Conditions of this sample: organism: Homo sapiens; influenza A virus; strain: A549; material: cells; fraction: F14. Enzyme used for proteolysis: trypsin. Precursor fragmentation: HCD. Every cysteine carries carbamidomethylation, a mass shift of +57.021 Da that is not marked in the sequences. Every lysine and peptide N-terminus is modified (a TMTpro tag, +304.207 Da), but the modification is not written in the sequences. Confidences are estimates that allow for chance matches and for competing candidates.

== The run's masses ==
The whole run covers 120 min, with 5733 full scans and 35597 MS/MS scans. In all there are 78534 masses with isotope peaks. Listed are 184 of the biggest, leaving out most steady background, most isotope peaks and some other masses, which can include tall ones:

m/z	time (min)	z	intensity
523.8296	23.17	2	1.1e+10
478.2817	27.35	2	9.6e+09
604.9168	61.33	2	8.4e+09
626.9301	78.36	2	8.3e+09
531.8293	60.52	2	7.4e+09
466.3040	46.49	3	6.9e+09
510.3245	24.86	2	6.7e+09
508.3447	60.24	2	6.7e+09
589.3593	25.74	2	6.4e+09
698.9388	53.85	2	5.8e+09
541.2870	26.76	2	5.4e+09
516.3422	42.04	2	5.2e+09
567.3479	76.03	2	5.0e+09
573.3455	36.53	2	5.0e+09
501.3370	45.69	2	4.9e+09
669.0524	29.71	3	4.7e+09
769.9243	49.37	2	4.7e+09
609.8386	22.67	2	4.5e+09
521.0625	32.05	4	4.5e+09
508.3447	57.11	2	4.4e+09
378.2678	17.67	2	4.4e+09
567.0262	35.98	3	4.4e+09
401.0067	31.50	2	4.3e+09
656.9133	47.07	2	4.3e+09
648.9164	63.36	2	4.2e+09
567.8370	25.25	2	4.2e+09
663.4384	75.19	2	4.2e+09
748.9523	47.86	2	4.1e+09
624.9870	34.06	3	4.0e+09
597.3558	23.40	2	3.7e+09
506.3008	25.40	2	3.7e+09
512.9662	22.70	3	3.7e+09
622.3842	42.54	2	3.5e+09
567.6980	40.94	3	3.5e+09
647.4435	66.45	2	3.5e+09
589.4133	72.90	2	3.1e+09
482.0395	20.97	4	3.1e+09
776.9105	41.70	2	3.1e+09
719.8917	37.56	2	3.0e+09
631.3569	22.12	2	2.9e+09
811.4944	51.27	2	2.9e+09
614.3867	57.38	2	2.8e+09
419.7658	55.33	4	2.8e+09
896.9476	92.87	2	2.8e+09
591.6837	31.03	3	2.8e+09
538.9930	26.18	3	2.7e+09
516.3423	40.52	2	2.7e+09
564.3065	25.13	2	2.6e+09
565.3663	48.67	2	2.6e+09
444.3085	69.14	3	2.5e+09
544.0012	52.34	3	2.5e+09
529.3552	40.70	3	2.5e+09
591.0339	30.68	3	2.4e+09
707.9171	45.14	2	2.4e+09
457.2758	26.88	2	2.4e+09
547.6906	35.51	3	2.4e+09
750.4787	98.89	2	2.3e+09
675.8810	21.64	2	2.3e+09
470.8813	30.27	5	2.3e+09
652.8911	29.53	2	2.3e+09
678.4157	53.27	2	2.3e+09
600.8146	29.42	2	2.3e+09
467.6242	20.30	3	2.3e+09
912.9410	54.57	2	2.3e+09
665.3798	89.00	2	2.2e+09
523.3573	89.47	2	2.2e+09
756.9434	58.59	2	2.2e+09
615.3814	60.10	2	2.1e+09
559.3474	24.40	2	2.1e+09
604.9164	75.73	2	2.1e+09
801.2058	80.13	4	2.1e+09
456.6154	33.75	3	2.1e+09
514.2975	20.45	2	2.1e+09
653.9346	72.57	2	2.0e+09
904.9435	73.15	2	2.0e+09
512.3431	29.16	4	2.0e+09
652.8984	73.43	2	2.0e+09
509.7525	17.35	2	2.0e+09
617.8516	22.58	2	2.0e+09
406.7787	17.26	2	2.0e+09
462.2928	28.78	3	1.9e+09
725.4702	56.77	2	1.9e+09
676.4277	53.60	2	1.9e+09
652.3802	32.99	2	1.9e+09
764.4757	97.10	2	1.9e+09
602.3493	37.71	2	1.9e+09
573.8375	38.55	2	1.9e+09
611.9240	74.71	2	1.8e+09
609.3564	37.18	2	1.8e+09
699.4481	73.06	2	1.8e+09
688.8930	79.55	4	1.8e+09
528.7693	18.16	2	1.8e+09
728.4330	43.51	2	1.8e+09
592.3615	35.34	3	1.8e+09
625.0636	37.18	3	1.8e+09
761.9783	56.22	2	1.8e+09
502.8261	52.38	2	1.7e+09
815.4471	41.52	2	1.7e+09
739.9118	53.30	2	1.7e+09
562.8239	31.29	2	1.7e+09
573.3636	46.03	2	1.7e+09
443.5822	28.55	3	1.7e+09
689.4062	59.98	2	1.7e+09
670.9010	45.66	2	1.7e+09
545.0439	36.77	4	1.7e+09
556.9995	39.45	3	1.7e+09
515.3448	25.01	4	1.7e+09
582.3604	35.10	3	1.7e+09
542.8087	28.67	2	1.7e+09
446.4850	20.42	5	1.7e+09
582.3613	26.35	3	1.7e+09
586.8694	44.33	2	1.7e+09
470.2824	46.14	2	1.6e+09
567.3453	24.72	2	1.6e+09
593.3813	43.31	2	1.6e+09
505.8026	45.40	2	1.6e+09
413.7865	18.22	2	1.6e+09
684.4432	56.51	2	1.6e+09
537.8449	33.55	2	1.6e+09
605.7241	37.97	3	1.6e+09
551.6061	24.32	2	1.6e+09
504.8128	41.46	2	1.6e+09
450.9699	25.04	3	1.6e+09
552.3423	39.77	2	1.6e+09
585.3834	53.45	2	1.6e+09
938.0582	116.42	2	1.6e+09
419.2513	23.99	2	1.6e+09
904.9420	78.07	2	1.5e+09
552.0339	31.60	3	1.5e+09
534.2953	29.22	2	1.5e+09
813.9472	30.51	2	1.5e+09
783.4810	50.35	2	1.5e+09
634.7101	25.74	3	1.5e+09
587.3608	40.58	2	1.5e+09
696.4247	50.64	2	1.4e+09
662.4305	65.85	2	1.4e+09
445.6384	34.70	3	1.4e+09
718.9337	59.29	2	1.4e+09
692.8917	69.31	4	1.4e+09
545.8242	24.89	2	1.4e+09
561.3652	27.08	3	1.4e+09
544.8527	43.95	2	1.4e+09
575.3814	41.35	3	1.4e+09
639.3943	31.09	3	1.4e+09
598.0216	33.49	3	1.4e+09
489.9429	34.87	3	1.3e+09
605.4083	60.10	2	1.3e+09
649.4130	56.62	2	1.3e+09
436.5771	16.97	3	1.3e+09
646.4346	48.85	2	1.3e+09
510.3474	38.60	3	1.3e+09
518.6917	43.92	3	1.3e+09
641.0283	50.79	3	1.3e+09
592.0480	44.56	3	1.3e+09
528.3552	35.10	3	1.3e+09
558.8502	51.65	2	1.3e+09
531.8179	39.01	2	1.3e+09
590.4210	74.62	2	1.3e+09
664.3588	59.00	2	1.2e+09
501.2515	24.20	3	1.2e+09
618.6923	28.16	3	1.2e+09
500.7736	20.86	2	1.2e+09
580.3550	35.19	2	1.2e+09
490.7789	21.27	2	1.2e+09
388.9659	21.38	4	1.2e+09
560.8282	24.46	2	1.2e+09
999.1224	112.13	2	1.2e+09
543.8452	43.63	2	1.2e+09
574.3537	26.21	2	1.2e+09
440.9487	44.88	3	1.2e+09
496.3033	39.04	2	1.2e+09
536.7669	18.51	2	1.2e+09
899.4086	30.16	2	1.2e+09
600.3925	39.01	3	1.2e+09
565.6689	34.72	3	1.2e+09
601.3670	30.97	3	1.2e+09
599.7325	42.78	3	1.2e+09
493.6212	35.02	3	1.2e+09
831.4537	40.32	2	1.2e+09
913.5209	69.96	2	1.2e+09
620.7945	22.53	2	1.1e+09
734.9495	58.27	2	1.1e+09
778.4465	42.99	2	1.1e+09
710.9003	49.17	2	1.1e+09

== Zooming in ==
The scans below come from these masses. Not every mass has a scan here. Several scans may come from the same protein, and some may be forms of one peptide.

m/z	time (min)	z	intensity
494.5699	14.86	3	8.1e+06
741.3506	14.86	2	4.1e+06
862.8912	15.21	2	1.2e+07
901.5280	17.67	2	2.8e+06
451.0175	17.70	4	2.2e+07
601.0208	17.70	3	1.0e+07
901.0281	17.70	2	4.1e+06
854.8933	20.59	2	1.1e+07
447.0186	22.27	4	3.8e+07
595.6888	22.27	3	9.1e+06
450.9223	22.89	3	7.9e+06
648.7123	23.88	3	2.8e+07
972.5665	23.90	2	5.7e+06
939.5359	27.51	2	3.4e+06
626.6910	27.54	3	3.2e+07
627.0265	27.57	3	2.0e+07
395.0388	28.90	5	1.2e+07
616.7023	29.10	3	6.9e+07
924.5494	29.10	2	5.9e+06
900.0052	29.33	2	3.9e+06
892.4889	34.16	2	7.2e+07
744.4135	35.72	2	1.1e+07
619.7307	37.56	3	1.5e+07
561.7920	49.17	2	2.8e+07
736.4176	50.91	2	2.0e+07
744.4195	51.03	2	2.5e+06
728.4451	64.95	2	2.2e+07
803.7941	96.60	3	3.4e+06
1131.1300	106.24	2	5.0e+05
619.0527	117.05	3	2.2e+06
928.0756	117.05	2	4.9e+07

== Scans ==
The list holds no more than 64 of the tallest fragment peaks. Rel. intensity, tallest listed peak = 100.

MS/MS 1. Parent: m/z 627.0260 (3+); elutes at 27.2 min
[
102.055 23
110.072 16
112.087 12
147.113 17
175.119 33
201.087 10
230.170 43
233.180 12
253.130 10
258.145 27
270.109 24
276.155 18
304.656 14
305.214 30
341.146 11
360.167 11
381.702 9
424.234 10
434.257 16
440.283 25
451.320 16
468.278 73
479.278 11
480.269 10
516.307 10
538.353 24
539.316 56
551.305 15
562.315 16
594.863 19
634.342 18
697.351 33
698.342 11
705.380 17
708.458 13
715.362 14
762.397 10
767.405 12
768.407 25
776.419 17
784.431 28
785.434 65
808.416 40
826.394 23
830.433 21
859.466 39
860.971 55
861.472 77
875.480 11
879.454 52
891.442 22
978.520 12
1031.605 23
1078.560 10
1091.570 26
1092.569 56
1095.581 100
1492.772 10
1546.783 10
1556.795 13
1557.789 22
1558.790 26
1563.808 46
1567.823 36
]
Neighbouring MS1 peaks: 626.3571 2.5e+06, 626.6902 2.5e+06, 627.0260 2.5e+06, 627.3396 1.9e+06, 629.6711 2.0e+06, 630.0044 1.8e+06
Possible sequences:
#1 EQERPPEAVSK picked at isotope +1 (probable, 85%)
Source protein: Nuclear speckle splicing regulatory protein 1 (NSRP1, Q9H0G5)
Marked peaks: {"immonium E": 102.06, "immonium R-NH3": 112.09, "cleaved tag": 305.21, "b4²⁺": 424.23, "b1": 434.26, "y1": 451.32, "y7²⁺": 516.31, "y2": 538.35, "b2": 562.32, "y4": 708.46, "b4-NH3": 830.43, "y7": 1031.61}

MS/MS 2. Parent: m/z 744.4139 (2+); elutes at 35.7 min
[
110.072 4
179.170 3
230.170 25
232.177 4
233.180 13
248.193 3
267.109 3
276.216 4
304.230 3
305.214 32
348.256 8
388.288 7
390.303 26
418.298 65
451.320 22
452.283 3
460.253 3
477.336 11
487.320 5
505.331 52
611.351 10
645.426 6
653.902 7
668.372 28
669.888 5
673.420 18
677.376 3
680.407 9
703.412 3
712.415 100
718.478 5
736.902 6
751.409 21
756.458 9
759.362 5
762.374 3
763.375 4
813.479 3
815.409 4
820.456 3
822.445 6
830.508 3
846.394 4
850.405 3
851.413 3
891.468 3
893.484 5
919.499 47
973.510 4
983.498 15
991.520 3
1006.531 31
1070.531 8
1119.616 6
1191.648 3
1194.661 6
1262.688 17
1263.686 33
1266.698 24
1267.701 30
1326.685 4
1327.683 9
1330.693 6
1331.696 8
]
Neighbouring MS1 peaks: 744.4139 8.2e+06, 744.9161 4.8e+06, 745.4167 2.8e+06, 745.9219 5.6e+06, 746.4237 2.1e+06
Possible sequences:
#1 LSPAM(ox)GCK (confident, 99%)
Source protein: Fibronectin type-III domain-containing protein 3A (FNDC3A, Q9Y2H6)
Marked peaks: {"cleaved tag": 305.21, "a1": 390.30, "b1": 418.30, "y1": 451.32, "a2": 477.34, "b2-H2O": 487.32, "b2": 505.33, "y2": 611.35, "a4": 645.43, "y3": 668.37, "b4": 673.42, "p-CH4SO²⁺": 712.42, "y4-CH4SO": 751.41, "b5-CH4SO": 756.46, "b6-CH4SO": 813.48, "y4": 815.41, "b5": 820.46, "y5-CH4SO": 822.45, "y6-CH4SO": 919.50, "b7-CH4SO": 973.51, "y6": 983.50, "y7-CH4SO": 1006.53, "y7": 1070.53}

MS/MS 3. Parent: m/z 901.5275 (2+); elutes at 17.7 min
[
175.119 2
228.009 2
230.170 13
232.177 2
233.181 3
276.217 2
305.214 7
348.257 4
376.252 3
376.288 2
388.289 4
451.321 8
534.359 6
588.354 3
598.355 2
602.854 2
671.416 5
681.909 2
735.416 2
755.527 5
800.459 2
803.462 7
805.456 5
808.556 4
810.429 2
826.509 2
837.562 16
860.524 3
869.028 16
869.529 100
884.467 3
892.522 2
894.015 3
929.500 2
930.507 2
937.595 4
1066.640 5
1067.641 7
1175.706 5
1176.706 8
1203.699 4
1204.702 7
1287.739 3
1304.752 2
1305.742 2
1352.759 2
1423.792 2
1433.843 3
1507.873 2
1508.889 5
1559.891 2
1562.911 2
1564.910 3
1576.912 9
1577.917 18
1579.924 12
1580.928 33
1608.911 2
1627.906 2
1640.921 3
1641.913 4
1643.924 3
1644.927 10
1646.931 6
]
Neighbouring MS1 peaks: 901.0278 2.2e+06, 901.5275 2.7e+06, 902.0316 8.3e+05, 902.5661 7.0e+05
Possible sequences:
#1 AKEEHM(ox)K picked at isotope +1 (probable, 90%)
Source protein: Nuclear speckle splicing regulatory protein 1 (NSRP1, Q9H0G5)
Marked peaks: {"cleaved tag": 305.21, "a1": 348.26, "b1": 376.25, "y1": 451.32, "y2-CH4SO": 534.36, "y2": 598.36, "y3-CH4SO": 671.42, "y3": 735.42, "y4-CH4SO": 800.46, "b2": 808.56, "p-CH4SO²⁺": 869.03, "p-CH4SO²⁺ iso1": 869.53, "p-NH3²⁺": 892.52, "y5-CH4SO": 929.50, "y5-CH4SO iso1": 930.51, "b3": 937.60, "b4": 1066.64, "b4 iso1": 1067.64, "a5": 1175.71, "a5 iso1": 1176.71, "b5": 1203.70, "b5 iso1": 1204.70}

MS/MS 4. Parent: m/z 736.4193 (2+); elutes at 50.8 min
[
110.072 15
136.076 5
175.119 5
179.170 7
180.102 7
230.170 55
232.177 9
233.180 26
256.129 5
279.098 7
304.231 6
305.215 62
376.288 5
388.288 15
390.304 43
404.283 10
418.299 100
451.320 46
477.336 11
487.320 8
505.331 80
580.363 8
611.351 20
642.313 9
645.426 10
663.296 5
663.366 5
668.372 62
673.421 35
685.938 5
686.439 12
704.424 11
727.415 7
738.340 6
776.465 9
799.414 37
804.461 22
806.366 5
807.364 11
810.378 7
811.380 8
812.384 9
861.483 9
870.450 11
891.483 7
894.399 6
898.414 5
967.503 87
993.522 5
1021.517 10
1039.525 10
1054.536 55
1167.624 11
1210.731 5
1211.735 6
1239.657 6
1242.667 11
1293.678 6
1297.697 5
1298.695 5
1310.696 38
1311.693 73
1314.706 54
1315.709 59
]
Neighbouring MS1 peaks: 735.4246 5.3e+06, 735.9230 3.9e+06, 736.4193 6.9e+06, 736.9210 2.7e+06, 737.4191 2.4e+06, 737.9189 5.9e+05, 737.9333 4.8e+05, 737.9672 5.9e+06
Against scan 2, the neutral mass is about 15.99 Da lighter. The peaks in common include scan 2's b1, b2, b4, y1, y2 and y3. Moved by the same mass: that scan's b5 to 804.46, y4 to 799.41, y6 to 967.50, y7 to 1054.54.
Possible sequences:
#1 LSPAMGCK (confident, 99%)
Source protein: Fibronectin type-III domain-containing protein 3A (FNDC3A, Q9Y2H6)
Marked peaks: {"int(SPA)": 256.13, "cleaved tag": 305.22, "a1": 390.30, "b1": 418.30, "y1": 451.32, "a2": 477.34, "b2-H2O": 487.32, "b2": 505.33, "y2": 611.35, "a4": 645.43, "y3": 668.37, "b4": 673.42, "p-H2O²⁺": 727.42, "a5": 776.47, "y4": 799.41, "b5": 804.46, "b6": 861.48, "y5": 870.45, "y6": 967.50, "a7": 993.52, "b7": 1021.52, "y7": 1054.54}

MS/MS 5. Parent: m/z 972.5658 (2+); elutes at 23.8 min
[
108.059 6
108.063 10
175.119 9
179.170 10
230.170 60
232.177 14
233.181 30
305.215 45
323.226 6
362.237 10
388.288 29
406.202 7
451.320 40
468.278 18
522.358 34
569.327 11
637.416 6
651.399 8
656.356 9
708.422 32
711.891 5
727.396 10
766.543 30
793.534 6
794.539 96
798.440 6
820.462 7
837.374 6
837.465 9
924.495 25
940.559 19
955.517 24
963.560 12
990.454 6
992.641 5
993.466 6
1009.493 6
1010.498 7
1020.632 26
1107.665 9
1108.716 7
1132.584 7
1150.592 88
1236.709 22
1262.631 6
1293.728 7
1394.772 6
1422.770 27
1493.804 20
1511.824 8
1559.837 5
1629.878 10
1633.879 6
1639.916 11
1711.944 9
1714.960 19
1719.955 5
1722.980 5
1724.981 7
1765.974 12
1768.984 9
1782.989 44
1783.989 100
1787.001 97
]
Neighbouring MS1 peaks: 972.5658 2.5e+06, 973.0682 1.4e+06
Possible sequences:
#1 GKPESEGEAK (confident, 99%)
Source protein: Transcription elongation factor A protein-like 4 (TCEAL4, Q96EI5)
Marked peaks: {"cleaved tag": 305.22, "b1": 362.24, "y1": 451.32, "y2": 522.36, "y3": 651.40, "y4": 708.42, "b8²⁺": 711.89, "a2": 766.54, "b2": 794.54, "y5": 837.47, "y6": 924.50, "p-H2O²⁺": 963.56, "a4": 992.64, "b4": 1020.63, "b5": 1107.67, "y8-H2O": 1132.58, "y8": 1150.59, "b6": 1236.71, "b7": 1293.73, "a8": 1394.77, "b8": 1422.77, "b9": 1493.80}

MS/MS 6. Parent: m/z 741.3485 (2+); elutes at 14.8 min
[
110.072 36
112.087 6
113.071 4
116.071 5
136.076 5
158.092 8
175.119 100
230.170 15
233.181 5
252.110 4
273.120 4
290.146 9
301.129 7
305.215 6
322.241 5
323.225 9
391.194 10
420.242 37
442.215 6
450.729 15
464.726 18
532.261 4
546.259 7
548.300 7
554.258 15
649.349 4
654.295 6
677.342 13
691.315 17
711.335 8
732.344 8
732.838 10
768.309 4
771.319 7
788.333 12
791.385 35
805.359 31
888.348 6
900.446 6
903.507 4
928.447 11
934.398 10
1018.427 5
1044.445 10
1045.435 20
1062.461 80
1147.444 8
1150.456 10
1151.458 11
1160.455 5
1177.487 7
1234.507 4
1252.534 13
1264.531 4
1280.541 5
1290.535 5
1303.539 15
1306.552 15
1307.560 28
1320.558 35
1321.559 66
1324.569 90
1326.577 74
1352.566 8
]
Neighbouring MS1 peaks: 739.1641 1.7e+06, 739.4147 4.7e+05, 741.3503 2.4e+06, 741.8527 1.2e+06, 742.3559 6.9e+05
Possible sequences:
#1 DQENHYTDR (confident, 99%)
Source protein: Nuclear speckle splicing regulatory protein 1 (NSRP1, Q9H0G5)
Marked peaks: {"immonium H": 110.07, "immonium R-NH3": 112.09, "immonium Y": 136.08, "y1-NH3": 158.09, "y1": 175.12, "int(NH)": 252.11, "y2-NH3": 273.12, "y2": 290.15, "int(HY)": 301.13, "cleaved tag": 305.22, "y3": 391.19, "b1": 420.24, "b5²⁺": 464.73, "b6²⁺": 546.26, "b2": 548.30, "y4": 554.26, "a3": 649.35, "b8²⁺": 654.30, "b3": 677.34, "y5": 691.32, "p-H2O²⁺": 732.34, "p-NH3²⁺": 732.84, "y6-NH3": 788.33, "b4": 791.39, "y6": 805.36, "a5": 900.45, "b5": 928.45, "y7": 934.40, "y8-H2O": 1044.45, "y8-NH3": 1045.44, "y8": 1062.46}

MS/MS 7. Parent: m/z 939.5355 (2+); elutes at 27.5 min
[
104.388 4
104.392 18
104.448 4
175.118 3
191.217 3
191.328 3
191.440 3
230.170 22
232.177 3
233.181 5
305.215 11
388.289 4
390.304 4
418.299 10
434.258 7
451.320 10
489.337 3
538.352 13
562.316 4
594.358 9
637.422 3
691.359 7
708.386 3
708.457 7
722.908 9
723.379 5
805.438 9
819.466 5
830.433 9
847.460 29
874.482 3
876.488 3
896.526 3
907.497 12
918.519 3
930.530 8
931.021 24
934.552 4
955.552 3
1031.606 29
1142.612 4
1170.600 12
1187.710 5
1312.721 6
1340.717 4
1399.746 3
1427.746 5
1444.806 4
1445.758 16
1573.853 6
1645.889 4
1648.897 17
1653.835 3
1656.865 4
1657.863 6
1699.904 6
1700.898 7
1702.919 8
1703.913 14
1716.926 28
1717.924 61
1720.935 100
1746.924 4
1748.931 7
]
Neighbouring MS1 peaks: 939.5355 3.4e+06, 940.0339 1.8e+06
Possible sequences:
#1 EQERPPEAVSK (confident, 99%)
Source protein: Nuclear speckle splicing regulatory protein 1 (NSRP1, Q9H0G5)
Marked peaks: {"cleaved tag": 305.22, "b1": 434.26, "y1": 451.32, "y2": 538.35, "b2": 562.32, "y8²⁺": 594.36, "y3": 637.42, "b3": 691.36, "y4": 708.46, "y10²⁺": 722.91, "a4": 819.47, "b4-NH3": 830.43, "b4": 847.46, "p-H2O²⁺": 930.53, "p-NH3²⁺": 931.02, "y6": 934.55, "y7": 1031.61, "a7": 1142.61, "b7": 1170.60, "y8": 1187.71, "a9": 1312.72, "b9": 1340.72, "a10": 1399.75, "b10": 1427.75, "y10": 1444.81}

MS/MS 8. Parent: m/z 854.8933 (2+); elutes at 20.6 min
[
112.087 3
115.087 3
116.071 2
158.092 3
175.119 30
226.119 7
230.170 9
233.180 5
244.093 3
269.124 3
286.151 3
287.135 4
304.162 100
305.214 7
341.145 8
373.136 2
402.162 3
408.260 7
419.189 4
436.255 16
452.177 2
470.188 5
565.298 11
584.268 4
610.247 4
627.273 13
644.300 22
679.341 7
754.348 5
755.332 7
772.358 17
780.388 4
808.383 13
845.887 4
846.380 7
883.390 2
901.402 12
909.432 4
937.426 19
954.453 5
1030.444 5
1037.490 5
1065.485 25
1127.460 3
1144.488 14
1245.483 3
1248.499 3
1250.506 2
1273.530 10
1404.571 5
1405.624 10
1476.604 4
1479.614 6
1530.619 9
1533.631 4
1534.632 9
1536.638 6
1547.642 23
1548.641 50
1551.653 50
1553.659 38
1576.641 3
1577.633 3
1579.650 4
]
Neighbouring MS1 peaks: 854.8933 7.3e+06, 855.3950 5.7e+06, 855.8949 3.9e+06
Possible sequences:
#1 MENEEQPQDER (confident, 99%)
Source protein: Transcription elongation factor A protein-like 4 (TCEAL4, Q96EI5)
Marked peaks: {"immonium R-NH3": 112.09, "y1-NH3": 158.09, "y1": 175.12, "int(QP)": 226.12, "int(EN)": 244.09, "y2-H2O": 286.15, "y2-NH3": 287.14, "y2": 304.16, "cleaved tag": 305.21, "int(PQD)": 341.15, "int(ENE)": 373.14, "y3-NH3": 402.16, "a1": 408.26, "y3": 419.19, "b1": 436.26, "int(PQDE)": 470.19, "b2": 565.30, "y5-NH3": 627.27, "y5": 644.30, "b3": 679.34, "y6-H2O": 754.35, "y6-NH3": 755.33, "y6": 772.36, "a4": 780.39, "b4": 808.38, "p-H2O²⁺": 845.89, "p-NH3²⁺": 846.38, "y7-H2O": 883.39, "y7": 901.40, "a5": 909.43, "b5": 937.43, "y8": 1030.44, "a6": 1037.49, "b6": 1065.49, "y9-NH3": 1127.46, "y9": 1144.49, "y10": 1273.53, "b9": 1405.62}

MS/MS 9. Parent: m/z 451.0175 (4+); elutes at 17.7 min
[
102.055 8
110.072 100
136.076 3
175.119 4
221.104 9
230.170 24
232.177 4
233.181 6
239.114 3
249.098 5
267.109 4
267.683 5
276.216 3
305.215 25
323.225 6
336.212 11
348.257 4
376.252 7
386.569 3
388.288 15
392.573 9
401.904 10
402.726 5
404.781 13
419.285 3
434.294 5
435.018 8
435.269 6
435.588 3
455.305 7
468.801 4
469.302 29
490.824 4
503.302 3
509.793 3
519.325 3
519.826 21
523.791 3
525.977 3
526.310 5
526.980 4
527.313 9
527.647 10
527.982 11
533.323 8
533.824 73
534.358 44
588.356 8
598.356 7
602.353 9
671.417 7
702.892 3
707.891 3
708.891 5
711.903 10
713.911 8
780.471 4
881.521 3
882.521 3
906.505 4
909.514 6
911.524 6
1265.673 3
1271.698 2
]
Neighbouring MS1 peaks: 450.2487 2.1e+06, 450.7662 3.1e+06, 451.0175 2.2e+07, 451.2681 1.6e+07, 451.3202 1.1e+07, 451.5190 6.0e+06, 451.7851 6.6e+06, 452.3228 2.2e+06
Possible sequences:
#1 AKEEHM(ox)K (probable, 90%)
Source protein: Nuclear speckle splicing regulatory protein 1 (NSRP1, Q9H0G5)
Marked peaks: {"immonium E": 102.06, "immonium H": 110.07, "cleaved tag": 305.22, "a1": 348.26, "b1": 376.25, "b5³⁺": 401.90, "b2²⁺": 404.78, "y1-NH3": 434.29, "p-CH4SO⁴⁺": 435.02, "p-CH4SO⁴⁺ iso1": 435.27, "b3²⁺": 469.30, "b4²⁺": 533.82, "y2-CH4SO": 534.36, "y2": 598.36, "b5²⁺": 602.35, "y3-CH4SO": 671.42}

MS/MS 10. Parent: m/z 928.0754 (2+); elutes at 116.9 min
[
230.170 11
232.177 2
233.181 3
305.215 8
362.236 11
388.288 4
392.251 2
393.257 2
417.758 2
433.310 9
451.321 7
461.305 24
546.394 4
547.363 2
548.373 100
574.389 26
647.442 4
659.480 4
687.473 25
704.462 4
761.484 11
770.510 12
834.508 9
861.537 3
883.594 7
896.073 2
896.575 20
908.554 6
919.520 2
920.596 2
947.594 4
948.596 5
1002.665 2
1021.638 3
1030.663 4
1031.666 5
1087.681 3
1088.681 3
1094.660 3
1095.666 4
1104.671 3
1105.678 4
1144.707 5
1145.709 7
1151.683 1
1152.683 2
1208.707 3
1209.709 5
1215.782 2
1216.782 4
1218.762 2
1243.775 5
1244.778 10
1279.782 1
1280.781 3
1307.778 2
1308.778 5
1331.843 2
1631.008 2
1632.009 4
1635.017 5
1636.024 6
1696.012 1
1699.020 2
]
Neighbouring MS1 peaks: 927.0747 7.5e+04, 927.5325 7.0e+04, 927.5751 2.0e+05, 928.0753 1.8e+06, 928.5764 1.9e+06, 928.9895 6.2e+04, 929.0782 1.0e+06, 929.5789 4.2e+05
Possible sequences:
#1 GVLLM(ox)LFGGVPK (confident, 99%)
Source protein: DNA replication licensing factor MCM6 (MCM6, Q14566)
Marked peaks: {"cleaved tag": 305.22, "b1": 362.24, "a2": 433.31, "y1": 451.32, "b2": 461.31, "a3": 546.39, "y2": 548.37, "b3": 574.39, "y3": 647.44, "a4": 659.48, "b4": 687.47, "y4": 704.46, "y5": 761.48, "b5-CH4SO": 770.51, "b5": 834.51, "b6-CH4SO": 883.59, "p-CH4SO²⁺": 896.07, "y6": 908.55, "b6": 947.59, "y7": 1021.64, "b7-CH4SO": 1030.66, "b8-CH4SO": 1087.68, "b8-CH4SO iso1": 1088.68, "b7": 1094.66, "b7 iso1": 1095.67, "y8-CH4SO": 1104.67, "b9-CH4SO": 1144.71, "b8": 1151.68, "b9": 1208.71, "b9 iso1": 1209.71, "b10-CH4SO": 1243.78, "a10": 1279.78, "b10": 1307.78}

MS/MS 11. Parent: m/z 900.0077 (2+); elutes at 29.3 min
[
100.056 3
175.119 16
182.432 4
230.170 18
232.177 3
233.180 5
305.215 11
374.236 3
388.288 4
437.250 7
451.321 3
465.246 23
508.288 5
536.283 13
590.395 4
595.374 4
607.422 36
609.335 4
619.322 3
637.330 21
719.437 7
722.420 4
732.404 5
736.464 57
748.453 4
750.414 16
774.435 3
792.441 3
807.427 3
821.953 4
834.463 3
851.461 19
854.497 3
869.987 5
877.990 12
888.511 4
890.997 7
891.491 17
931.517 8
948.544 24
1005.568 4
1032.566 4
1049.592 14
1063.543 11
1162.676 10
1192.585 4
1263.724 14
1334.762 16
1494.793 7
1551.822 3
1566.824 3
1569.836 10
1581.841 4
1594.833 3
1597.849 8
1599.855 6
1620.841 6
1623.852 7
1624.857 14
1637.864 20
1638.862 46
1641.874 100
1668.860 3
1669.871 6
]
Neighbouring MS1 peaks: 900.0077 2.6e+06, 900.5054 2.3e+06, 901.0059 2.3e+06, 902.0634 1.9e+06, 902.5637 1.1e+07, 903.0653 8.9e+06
Possible sequences:
#1 CATITPDEKR (confident, 99%)
Source protein: Isocitrate dehydrogenase [NADP] cytoplasmic (IDH1, O75874)
Marked peaks: {"y1": 175.12, "cleaved tag": 305.22, "a1": 437.25, "b1": 465.25, "a2": 508.29, "b2": 536.28, "y2-NH3": 590.40, "y2": 607.42, "a3": 609.34, "b3-H2O": 619.32, "b3": 637.33, "y3-NH3": 719.44, "a4": 722.42, "b4-H2O": 732.40, "y3": 736.46, "b4": 750.41, "int(PDEK)": 774.44, "y4-NH3": 834.46, "b5": 851.46, "p-H2O²⁺": 891.00, "p-NH3²⁺": 891.49, "y5-NH3": 931.52, "y5": 948.54, "y6-NH3": 1032.57, "y6": 1049.59, "b7": 1063.54, "y7": 1162.68, "b8": 1192.59, "y8": 1263.72, "y9": 1334.76}

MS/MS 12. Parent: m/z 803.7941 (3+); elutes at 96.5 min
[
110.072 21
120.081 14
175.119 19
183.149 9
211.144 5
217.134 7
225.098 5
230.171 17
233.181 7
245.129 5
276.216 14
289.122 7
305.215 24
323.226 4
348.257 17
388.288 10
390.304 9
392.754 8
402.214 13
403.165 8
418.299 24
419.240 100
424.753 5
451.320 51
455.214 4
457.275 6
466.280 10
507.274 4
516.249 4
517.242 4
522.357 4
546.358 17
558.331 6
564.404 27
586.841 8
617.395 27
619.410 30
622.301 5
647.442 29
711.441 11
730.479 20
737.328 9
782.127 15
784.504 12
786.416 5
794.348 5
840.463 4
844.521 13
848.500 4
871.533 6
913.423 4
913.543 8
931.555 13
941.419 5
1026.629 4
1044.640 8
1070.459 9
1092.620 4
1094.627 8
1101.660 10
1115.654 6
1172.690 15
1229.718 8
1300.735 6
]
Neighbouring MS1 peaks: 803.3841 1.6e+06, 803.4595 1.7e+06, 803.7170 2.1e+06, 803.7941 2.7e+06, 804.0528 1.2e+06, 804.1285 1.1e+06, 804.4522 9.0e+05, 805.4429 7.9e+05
Possible sequences:
#1 IQALNSLGAGPFSHM(ox)IK picked at isotope +1 (confident, 99%)
Source protein: Fibronectin type-III domain-containing protein 3A (FNDC3A, Q9Y2H6)
Marked peaks: {"immonium H": 110.07, "immonium F": 120.08, "cleaved tag": 305.22, "a1": 390.30, "y4-CH4SO²⁺": 392.75, "b1": 418.30, "y4²⁺": 424.75, "y1": 451.32, "b2": 546.36, "y2": 564.40, "b3": 617.40, "y3-CH4SO": 647.44, "y3": 711.44, "b4": 730.48, "p-CH4SO³⁺": 782.13, "y4-CH4SO": 784.50, "b14-H2O²⁺": 840.46, "b5": 844.52, "y4": 848.50, "y5-CH4SO": 871.53, "b6-H2O": 913.54, "b6": 931.56, "b7-H2O": 1026.63, "b7": 1044.64, "b8": 1101.66, "y7-CH4SO": 1115.65, "b9": 1172.69, "b10": 1229.72, "y10-CH4SO": 1300.74}

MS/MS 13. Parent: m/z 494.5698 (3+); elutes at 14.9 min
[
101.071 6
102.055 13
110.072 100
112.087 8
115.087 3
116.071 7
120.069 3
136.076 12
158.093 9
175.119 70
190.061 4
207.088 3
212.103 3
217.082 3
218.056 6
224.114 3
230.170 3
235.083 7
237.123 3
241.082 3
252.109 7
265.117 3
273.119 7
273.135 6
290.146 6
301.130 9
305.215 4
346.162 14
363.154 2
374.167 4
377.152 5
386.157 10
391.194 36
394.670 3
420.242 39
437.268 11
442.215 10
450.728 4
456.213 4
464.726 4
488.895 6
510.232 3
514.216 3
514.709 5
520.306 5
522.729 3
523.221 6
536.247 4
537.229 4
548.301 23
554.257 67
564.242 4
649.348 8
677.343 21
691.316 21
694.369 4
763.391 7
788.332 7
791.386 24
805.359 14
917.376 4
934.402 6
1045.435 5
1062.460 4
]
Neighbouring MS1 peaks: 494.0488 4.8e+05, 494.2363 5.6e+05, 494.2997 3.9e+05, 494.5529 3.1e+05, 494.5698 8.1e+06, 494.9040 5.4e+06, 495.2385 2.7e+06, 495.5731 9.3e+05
Same neutral mass as scan 6, in a different charge state and at about the same time. Recurring here: that scan's y1, y2, y3, y4, y5, y6, y7 and y8.
Possible sequences:
#1 DQENHYTDR (confident, 99%)
Source protein: Nuclear speckle splicing regulatory protein 1 (NSRP1, Q9H0G5)
Marked peaks: {"immonium Q": 101.07, "immonium E": 102.06, "immonium H": 110.07, "immonium R-NH3": 112.09, "immonium Y": 136.08, "y1-NH3": 158.09, "y1": 175.12, "int(TD)": 217.08, "int(NH-CO)": 224.11, "int(YT-CO)": 237.12, "int(NH)": 252.11, "int(YT)": 265.12, "y2-NH3": 273.12, "int(HY-CO)": 273.14, "y2": 290.15, "int(HY)": 301.13, "cleaved tag": 305.22, "y5²⁺": 346.16, "y3-NH3": 374.17, "y3": 391.19, "y6-NH3²⁺": 394.67, "b1": 420.24, "b5-NH3²⁺": 456.21, "b5²⁺": 464.73, "p-NH3³⁺": 488.90, "a2": 520.31, "y8-H2O²⁺": 522.73, "y8-NH3²⁺": 523.22, "y4-H2O": 536.25, "y4-NH3": 537.23, "b2": 548.30, "y4": 554.26, "a3": 649.35, "b3": 677.34, "y5": 691.32, "a4": 763.39, "y6-NH3": 788.33, "b4": 791.39, "y6": 805.36, "y7-NH3": 917.38, "y7": 934.40, "y8-NH3": 1045.44, "y8": 1062.46}

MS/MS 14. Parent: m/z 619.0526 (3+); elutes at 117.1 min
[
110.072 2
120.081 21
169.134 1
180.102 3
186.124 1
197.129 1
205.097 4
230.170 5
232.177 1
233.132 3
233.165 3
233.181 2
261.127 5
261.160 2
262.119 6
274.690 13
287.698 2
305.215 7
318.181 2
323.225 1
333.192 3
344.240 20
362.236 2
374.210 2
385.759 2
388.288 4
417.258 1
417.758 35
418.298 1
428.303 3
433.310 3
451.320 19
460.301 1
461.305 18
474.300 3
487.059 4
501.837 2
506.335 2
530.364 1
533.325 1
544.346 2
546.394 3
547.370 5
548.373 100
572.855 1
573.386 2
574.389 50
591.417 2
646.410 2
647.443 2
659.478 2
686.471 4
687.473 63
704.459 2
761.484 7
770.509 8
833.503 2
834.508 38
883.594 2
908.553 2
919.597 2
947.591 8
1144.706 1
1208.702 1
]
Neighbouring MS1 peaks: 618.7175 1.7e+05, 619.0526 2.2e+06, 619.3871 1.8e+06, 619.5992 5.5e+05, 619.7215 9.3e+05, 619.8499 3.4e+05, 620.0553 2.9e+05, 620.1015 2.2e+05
The same neutral mass as scan 10, in a different charge state and at about the same time. The peaks in common include that scan's b6, b9, y1, y2, y3, y4, y5 and y6.
Possible sequences:
#1 GVLLM(ox)LFGGVPK (confident, 99%)
Source protein: DNA replication licensing factor MCM6 (MCM6, Q14566)
Marked peaks: {"immonium F": 120.08, "int(VP-CO)": 169.13, "int(VP)": 197.13, "int(FG)": 205.10, "int(LM(ox)-CO)": 233.13, "int(LF-CO)": 233.17, "int(LM(ox))": 261.13, "int(LF)": 261.16, "int(FGG)": 262.12, "y2²⁺": 274.69, "cleaved tag": 305.22, "int(LFG)": 318.18, "b1": 362.24, "int(LLM(ox))": 374.21, "a2": 433.31, "y1": 451.32, "b2": 461.31, "y2-H2O": 530.36, "a3": 546.39, "y2": 548.37, "b3": 574.39, "y3": 647.44, "a4": 659.48, "b4": 687.47, "y4": 704.46, "y5": 761.48, "b5-CH4SO": 770.51, "b5": 834.51, "b6-CH4SO": 883.59, "y6": 908.55, "a6": 919.60, "b6": 947.59, "b9-CH4SO": 1144.71, "b9": 1208.70}

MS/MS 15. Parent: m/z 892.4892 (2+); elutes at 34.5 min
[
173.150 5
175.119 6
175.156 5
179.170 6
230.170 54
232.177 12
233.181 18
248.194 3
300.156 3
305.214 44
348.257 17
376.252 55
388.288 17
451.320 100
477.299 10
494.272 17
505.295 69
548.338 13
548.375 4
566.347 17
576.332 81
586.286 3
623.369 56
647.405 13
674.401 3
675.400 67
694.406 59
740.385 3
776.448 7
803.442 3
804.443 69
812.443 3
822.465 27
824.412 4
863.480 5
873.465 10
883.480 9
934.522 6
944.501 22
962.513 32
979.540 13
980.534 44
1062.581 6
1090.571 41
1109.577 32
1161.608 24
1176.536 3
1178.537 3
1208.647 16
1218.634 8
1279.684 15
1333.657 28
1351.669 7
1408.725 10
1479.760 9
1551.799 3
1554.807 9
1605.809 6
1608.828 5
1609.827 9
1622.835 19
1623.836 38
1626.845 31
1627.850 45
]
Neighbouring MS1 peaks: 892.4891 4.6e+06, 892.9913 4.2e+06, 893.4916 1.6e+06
Possible sequences:
#1 AEAVESAQAGDK (confident, 99%)
Source protein: DNA replication licensing factor MCM6 (MCM6, Q14566)
Marked peaks: {"int(EAV)": 300.16, "cleaved tag": 305.21, "a1": 348.26, "b1": 376.25, "y1": 451.32, "a2": 477.30, "b2": 505.30, "a3": 548.34, "y2": 566.35, "b3": 576.33, "y3": 623.37, "a4": 647.41, "b4": 675.40, "y4": 694.41, "a5": 776.45, "b5": 804.44, "y5": 822.47, "b6-H2O": 873.47, "p-H2O²⁺": 883.48, "a7": 934.52, "b7-H2O": 944.50, "b7": 962.51, "y7": 980.53, "a8": 1062.58, "b8": 1090.57, "y8": 1109.58, "b9": 1161.61, "y9": 1208.65, "b10": 1218.63, "y10": 1279.68, "b11": 1333.66, "y11": 1408.73}

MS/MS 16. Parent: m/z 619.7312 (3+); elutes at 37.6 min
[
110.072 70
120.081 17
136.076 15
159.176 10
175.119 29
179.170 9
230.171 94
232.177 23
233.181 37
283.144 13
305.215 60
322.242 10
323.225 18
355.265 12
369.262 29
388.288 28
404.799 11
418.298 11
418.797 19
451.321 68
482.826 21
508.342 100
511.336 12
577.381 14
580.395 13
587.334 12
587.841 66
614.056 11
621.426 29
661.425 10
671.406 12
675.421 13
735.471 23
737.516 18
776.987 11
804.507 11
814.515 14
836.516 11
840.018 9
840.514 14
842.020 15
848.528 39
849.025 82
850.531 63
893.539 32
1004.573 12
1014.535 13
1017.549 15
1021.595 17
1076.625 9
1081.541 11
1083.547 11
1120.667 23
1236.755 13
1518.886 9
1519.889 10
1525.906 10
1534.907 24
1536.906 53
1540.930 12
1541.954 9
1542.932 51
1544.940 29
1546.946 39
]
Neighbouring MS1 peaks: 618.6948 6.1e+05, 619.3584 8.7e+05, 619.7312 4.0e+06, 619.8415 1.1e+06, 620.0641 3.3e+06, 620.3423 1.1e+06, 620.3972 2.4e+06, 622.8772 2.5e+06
Possible sequences:
#1 KVQGTNLGK (confident, 99%)
Source protein: Ribosomal protein S6 kinase beta-2 (RPS6KB2, Q9UBS0)
Marked peaks: {"cleaved tag": 305.22, "b1²⁺": 369.26, "b2²⁺": 418.80, "y1": 451.32, "b3²⁺": 482.83, "y2": 508.34, "b4²⁺": 511.34, "p-NH3³⁺": 614.06, "y3": 621.43, "b7²⁺": 675.42, "y4": 735.47, "b1": 737.52, "y5": 836.52, "y6": 893.54, "y7-NH3": 1004.57, "y7": 1021.60, "y8": 1120.67, "b6": 1236.76}

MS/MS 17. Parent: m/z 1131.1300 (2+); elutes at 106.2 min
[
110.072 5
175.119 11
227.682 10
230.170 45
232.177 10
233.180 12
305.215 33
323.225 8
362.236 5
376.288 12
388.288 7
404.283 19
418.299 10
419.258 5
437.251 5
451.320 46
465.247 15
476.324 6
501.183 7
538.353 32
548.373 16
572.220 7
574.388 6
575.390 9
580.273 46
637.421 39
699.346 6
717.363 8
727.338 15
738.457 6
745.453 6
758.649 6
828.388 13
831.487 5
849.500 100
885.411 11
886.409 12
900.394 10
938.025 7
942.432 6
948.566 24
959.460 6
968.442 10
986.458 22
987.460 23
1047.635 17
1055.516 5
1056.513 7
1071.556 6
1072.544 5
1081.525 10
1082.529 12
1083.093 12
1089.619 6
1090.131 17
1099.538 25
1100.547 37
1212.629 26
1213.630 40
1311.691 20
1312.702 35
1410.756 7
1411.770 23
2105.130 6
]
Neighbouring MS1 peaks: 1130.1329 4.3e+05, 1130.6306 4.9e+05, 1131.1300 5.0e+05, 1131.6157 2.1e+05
Possible sequences:
#1 CDFTGTLIVVPDVSK picked at isotope +2 (probable, 90%)
Source protein: DNA replication licensing factor MCM6 (MCM6, Q14566)
Marked peaks: {"cleaved tag": 305.22, "a1": 437.25, "y1": 451.32, "b1": 465.25, "y2": 538.35, "b2": 580.27, "y3": 637.42, "a3": 699.35, "b3": 727.34, "b4": 828.39, "y5-H2O": 831.49, "y5": 849.50, "b5": 885.41, "b5 iso1": 886.41, "y6": 948.57, "b6-H2O": 968.44, "b6": 986.46, "b6 iso1": 987.46, "y7": 1047.64, "b7-H2O": 1081.53, "b7-H2O iso1": 1082.53, "b7": 1099.54, "b7 iso1": 1100.55, "b8": 1212.63, "b8 iso1": 1213.63, "b9": 1311.69, "b9 iso1": 1312.70, "b10": 1410.76, "b10 iso1": 1411.77}

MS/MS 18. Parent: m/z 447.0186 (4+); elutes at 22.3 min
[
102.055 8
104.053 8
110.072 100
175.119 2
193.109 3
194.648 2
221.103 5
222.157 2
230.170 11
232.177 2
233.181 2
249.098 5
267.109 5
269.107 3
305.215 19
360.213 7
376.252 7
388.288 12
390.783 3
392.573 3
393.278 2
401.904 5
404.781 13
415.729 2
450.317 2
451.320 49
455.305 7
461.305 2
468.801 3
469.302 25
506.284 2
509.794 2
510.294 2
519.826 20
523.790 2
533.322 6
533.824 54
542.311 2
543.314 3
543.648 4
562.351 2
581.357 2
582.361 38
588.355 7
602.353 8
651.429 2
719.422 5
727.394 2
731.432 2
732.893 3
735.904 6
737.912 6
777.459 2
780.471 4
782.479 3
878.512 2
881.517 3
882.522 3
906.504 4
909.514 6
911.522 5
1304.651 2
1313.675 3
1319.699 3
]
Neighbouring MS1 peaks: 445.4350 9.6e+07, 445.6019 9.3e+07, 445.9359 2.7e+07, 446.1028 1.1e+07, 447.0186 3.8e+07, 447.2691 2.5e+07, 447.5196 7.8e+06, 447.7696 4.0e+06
Compared with scan 9, this peptide measures about 16.00 Da lighter. The peaks in common include scan 9's b1, b2²⁺, b3²⁺, b4²⁺, b5²⁺ and b5³⁺. Moved by the same mass: that scan's y2 to 582.36.
Possible sequences:
#1 AKEEHMK (confident, 99%)
Source protein: Nuclear speckle splicing regulatory protein 1 (NSRP1, Q9H0G5)
Marked peaks: {"immonium E": 102.06, "immonium M": 104.05, "immonium H": 110.07, "int(EH-H2O)": 249.10, "int(EH)": 267.11, "int(HM)": 269.11, "cleaved tag": 305.22, "y3²⁺": 360.21, "b1": 376.25, "b5³⁺": 401.90, "b2²⁺": 404.78, "y4-H2O²⁺": 415.73, "y1": 451.32, "b3²⁺": 469.30, "b4²⁺": 533.82, "int(KE)": 562.35, "y2": 582.36, "b5²⁺": 602.35, "y3": 719.42}

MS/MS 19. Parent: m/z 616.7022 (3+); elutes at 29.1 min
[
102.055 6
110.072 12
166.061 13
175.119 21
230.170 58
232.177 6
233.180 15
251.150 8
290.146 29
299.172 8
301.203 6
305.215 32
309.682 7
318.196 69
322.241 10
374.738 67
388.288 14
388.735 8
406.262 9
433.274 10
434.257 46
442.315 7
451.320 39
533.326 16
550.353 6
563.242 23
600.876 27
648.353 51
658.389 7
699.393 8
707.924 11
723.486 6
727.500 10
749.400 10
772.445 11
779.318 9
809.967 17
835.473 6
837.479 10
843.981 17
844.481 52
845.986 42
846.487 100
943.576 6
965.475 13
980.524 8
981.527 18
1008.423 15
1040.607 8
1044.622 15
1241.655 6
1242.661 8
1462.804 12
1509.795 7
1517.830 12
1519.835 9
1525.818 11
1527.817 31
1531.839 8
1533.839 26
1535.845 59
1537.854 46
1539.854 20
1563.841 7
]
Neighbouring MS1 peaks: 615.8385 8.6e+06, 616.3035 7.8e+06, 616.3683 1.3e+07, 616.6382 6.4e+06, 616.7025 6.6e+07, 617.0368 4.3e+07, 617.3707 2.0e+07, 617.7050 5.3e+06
Possible sequences:
#1 EVDTSEKK (confident, 99%)
Source protein: Nucleobindin-1 (NUCB1, Q02818)
Marked peaks: {"immonium E": 102.06, "cleaved tag": 305.22, "a1": 406.26, "b1": 434.26, "y2²⁺": 442.32, "y1": 451.32, "b2": 533.33, "y4²⁺": 550.35, "y5²⁺": 600.88, "b3": 648.35, "y6²⁺": 658.39, "b7²⁺": 699.39, "y7²⁺": 707.92, "b4": 749.40, "b6": 965.48}

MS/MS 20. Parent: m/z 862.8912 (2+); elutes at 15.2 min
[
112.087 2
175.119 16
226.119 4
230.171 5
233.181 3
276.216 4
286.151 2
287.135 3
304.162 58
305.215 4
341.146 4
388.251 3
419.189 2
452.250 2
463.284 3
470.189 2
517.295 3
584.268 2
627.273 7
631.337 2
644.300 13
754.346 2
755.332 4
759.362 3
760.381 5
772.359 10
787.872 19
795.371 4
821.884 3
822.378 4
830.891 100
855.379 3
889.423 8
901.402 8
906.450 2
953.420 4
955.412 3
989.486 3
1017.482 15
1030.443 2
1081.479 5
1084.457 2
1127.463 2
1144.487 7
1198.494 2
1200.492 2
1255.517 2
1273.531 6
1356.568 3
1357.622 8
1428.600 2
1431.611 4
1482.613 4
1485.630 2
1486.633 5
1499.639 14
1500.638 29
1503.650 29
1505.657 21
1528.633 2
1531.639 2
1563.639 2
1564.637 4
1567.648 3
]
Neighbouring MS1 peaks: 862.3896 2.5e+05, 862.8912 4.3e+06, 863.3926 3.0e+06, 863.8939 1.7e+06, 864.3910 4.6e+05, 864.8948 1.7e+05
Relative to scan 8, this peptide measures about 16.00 Da heavier. Shared peaks include that scan's y2, y3, y5, y6, y7, y8, y9 and y10. Shifted by that mass: scan 8's b1 to 452.25, b5 to 953.42, b6 to 1081.48.
Possible sequences:
#1 M(ox)ENEEQPQDER (confident, 99%)
Source protein: Transcription elongation factor A protein-like 4 (TCEAL4, Q96EI5)
Marked peaks: {"immonium R-NH3": 112.09, "y1": 175.12, "y2-H2O": 286.15, "y2-NH3": 287.14, "y2": 304.16, "cleaved tag": 305.22, "int(PQD)": 341.15, "y3": 419.19, "b1": 452.25, "int(PQDE)": 470.19, "b2-CH4SO": 517.30, "y5-NH3": 627.27, "b3-CH4SO": 631.34, "y5": 644.30, "y6-H2O": 754.35, "y6-NH3": 755.33, "b4-CH4SO": 760.38, "y6": 772.36, "p-CH4SO²⁺": 830.89, "b5-CH4SO": 889.42, "y7": 901.40, "b5": 953.42, "b6-CH4SO": 1017.48, "y8": 1030.44, "b6": 1081.48, "y9-NH3": 1127.46, "y9": 1144.49, "y10-H2O": 1255.52, "y10": 1273.53, "b9-CH4SO": 1357.62}

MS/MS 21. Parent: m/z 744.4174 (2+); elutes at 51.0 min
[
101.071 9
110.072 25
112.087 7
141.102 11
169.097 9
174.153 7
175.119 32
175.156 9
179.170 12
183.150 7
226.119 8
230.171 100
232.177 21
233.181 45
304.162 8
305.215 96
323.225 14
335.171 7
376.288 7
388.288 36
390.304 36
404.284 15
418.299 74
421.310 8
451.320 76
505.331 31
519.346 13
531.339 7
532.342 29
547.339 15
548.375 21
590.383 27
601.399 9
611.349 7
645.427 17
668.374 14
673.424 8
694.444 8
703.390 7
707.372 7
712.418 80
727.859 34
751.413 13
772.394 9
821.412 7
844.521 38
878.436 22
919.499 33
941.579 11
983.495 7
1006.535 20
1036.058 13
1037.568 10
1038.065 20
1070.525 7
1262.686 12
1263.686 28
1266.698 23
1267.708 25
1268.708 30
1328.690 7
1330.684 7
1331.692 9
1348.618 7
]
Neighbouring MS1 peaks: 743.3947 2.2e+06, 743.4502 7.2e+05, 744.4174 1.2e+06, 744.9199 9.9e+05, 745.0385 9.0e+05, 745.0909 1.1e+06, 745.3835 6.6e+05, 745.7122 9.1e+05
The same precursor as scan 2, but 15 min later. The peaks in common include scan 2's b1, b2, b4, y1, y2, y3, y6 and y7.
Possible sequences:
#1 LSPAM(ox)GCK (confident, 99%)
Source protein: Fibronectin type-III domain-containing protein 3A (FNDC3A, Q9Y2H6)
Marked peaks: {"cleaved tag": 305.22, "a1": 390.30, "b1": 418.30, "y1": 451.32, "b2": 505.33, "y2": 611.35, "a4": 645.43, "y3": 668.37, "b4": 673.42, "p-CH4SO²⁺": 712.42, "y4-CH4SO": 751.41, "y6-CH4SO": 919.50, "y6": 983.50, "y7-CH4SO": 1006.54, "y7": 1070.53}

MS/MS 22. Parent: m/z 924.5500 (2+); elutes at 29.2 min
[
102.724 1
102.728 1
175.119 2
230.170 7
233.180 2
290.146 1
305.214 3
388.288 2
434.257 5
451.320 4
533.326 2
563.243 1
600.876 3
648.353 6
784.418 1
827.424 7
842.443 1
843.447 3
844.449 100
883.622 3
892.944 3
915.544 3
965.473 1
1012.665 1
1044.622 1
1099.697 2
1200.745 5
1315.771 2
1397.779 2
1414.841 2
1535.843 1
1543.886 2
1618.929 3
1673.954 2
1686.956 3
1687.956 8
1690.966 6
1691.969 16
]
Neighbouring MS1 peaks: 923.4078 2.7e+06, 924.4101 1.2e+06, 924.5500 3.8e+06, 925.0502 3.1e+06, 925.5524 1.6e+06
Same neutral mass as scan 19, in a different charge state and at about the same time. Recurring here: that scan's b1, b2, b3, b6, y1 and y5²⁺.
Possible sequences:
#1 EVDTSEKK (confident, 99%)
Source protein: Nucleobindin-1 (NUCB1, Q02818)
Marked peaks: {"cleaved tag": 305.21, "b1": 434.26, "y1": 451.32, "b2": 533.33, "y5²⁺": 600.88, "b3": 648.35, "y2": 883.62, "p-H2O²⁺": 915.54, "b6": 965.47, "y3": 1012.67, "y4": 1099.70, "y5": 1200.75, "y6": 1315.77, "b7": 1397.78, "y7": 1414.84}

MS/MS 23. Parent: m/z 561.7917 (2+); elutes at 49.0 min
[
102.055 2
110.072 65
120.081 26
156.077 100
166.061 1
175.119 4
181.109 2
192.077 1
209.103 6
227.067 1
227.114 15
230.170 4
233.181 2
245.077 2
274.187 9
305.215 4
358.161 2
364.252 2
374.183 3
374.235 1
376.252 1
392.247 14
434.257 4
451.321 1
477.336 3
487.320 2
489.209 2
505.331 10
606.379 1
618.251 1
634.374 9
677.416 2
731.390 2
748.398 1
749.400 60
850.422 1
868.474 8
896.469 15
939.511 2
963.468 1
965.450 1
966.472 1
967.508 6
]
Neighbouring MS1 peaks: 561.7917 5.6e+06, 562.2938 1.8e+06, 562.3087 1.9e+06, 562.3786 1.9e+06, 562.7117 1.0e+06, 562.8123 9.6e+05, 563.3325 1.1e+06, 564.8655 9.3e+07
Possible sequences:
#1 SIEDFAH (confident, 99%)
Source protein: Isocitrate dehydrogenase [NADP] cytoplasmic (IDH1, O75874)
Marked peaks: {"immonium E": 102.06, "immonium H": 110.07, "immonium F": 120.08, "y1": 156.08, "y2-H2O": 209.10, "int(ED-H2O)": 227.07, "y2": 227.11, "int(ED)": 245.08, "cleaved tag": 305.22, "int(IED)": 358.16, "a1": 364.25, "y3": 374.18, "b1": 392.25, "a2": 477.34, "b2-H2O": 487.32, "y4": 489.21, "b2": 505.33, "a3": 606.38, "y5": 618.25, "b3": 634.37, "b4-H2O": 731.39, "b4": 749.40, "a5": 868.47, "b5": 896.47, "a6": 939.51, "b6": 967.51}

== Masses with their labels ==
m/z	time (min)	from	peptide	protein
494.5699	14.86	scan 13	DQENHYTDR	NSRP1
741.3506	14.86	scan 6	DQENHYTDR	NSRP1
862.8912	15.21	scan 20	M(ox)ENEEQPQDER	TCEAL4
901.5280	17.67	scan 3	AKEEHM(ox)K picked at isotope +1	NSRP1
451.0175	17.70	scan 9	AKEEHM(ox)K	NSRP1
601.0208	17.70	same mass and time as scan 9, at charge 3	AKEEHM(ox)K	NSRP1
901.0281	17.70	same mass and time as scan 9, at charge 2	AKEEHM(ox)K	NSRP1
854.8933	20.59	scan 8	MENEEQPQDER	TCEAL4
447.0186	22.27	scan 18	AKEEHMK	NSRP1
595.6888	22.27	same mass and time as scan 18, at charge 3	AKEEHMK	NSRP1
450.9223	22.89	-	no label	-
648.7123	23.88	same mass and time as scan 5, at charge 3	GKPESEGEAK	TCEAL4
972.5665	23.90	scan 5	GKPESEGEAK	TCEAL4
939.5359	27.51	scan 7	EQERPPEAVSK	NSRP1
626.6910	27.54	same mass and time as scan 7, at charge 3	EQERPPEAVSK	NSRP1
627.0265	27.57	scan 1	EQERPPEAVSK picked at isotope +1	NSRP1
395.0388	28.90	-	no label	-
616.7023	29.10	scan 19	EVDTSEKK	NUCB1
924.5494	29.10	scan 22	EVDTSEKK	NUCB1
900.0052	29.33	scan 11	CATITPDEKR	IDH1
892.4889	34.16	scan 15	AEAVESAQAGDK	MCM6
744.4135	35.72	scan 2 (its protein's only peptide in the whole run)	LSPAM(ox)GCK	FNDC3A (rests on one peptide)
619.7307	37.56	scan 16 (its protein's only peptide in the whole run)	KVQGTNLGK	RPS6KB2 (rests on one peptide)
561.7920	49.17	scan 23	SIEDFAH	IDH1
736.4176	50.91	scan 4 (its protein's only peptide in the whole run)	LSPAMGCK	FNDC3A (rests on one peptide)
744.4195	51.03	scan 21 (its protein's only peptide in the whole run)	LSPAM(ox)GCK	FNDC3A (rests on one peptide)
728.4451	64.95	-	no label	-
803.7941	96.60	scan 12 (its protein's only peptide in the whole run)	IQALNSLGAGPFSHM(ox)IK picked at isotope +1	FNDC3A (rests on one peptide)
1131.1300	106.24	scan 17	CDFTGTLIVVPDVSK picked at isotope +2	MCM6
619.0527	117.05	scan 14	GVLLM(ox)LFGGVPK	MCM6
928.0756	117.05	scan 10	GVLLM(ox)LFGGVPK	MCM6

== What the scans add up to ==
- Scans 1, 3, 6, 7, 9, 13 and 18: 3 peptides of Nuclear speckle splicing regulatory protein 1 (NSRP1, Q9H0G5). These scans cover residues 327-335, 416-422 and 512-522 of its 558 residues.
- Scans 2, 4, 12 and 21: 2 peptides of Fibronectin type-III domain-containing protein 3A (FNDC3A, Q9Y2H6). These scans cover residues 433-440 and 928-944 of its 1198 residues.
- Scans 5, 8 and 20: 2 peptides of Transcription elongation factor A protein-like 4 (TCEAL4, Q96EI5). These scans cover residues 18-28 and 63-72 of its 215 residues.
- Scans 10, 14, 15 and 17: 3 peptides of DNA replication licensing factor MCM6 (MCM6, Q14566). These scans cover residues 230-256 and 367-378 of its 821 residues.
- Scans 11 and 23: 2 peptides of Isocitrate dehydrogenase [NADP] cytoplasmic (IDH1, O75874). These scans cover residues 73-82 and 188-194 of its 414 residues.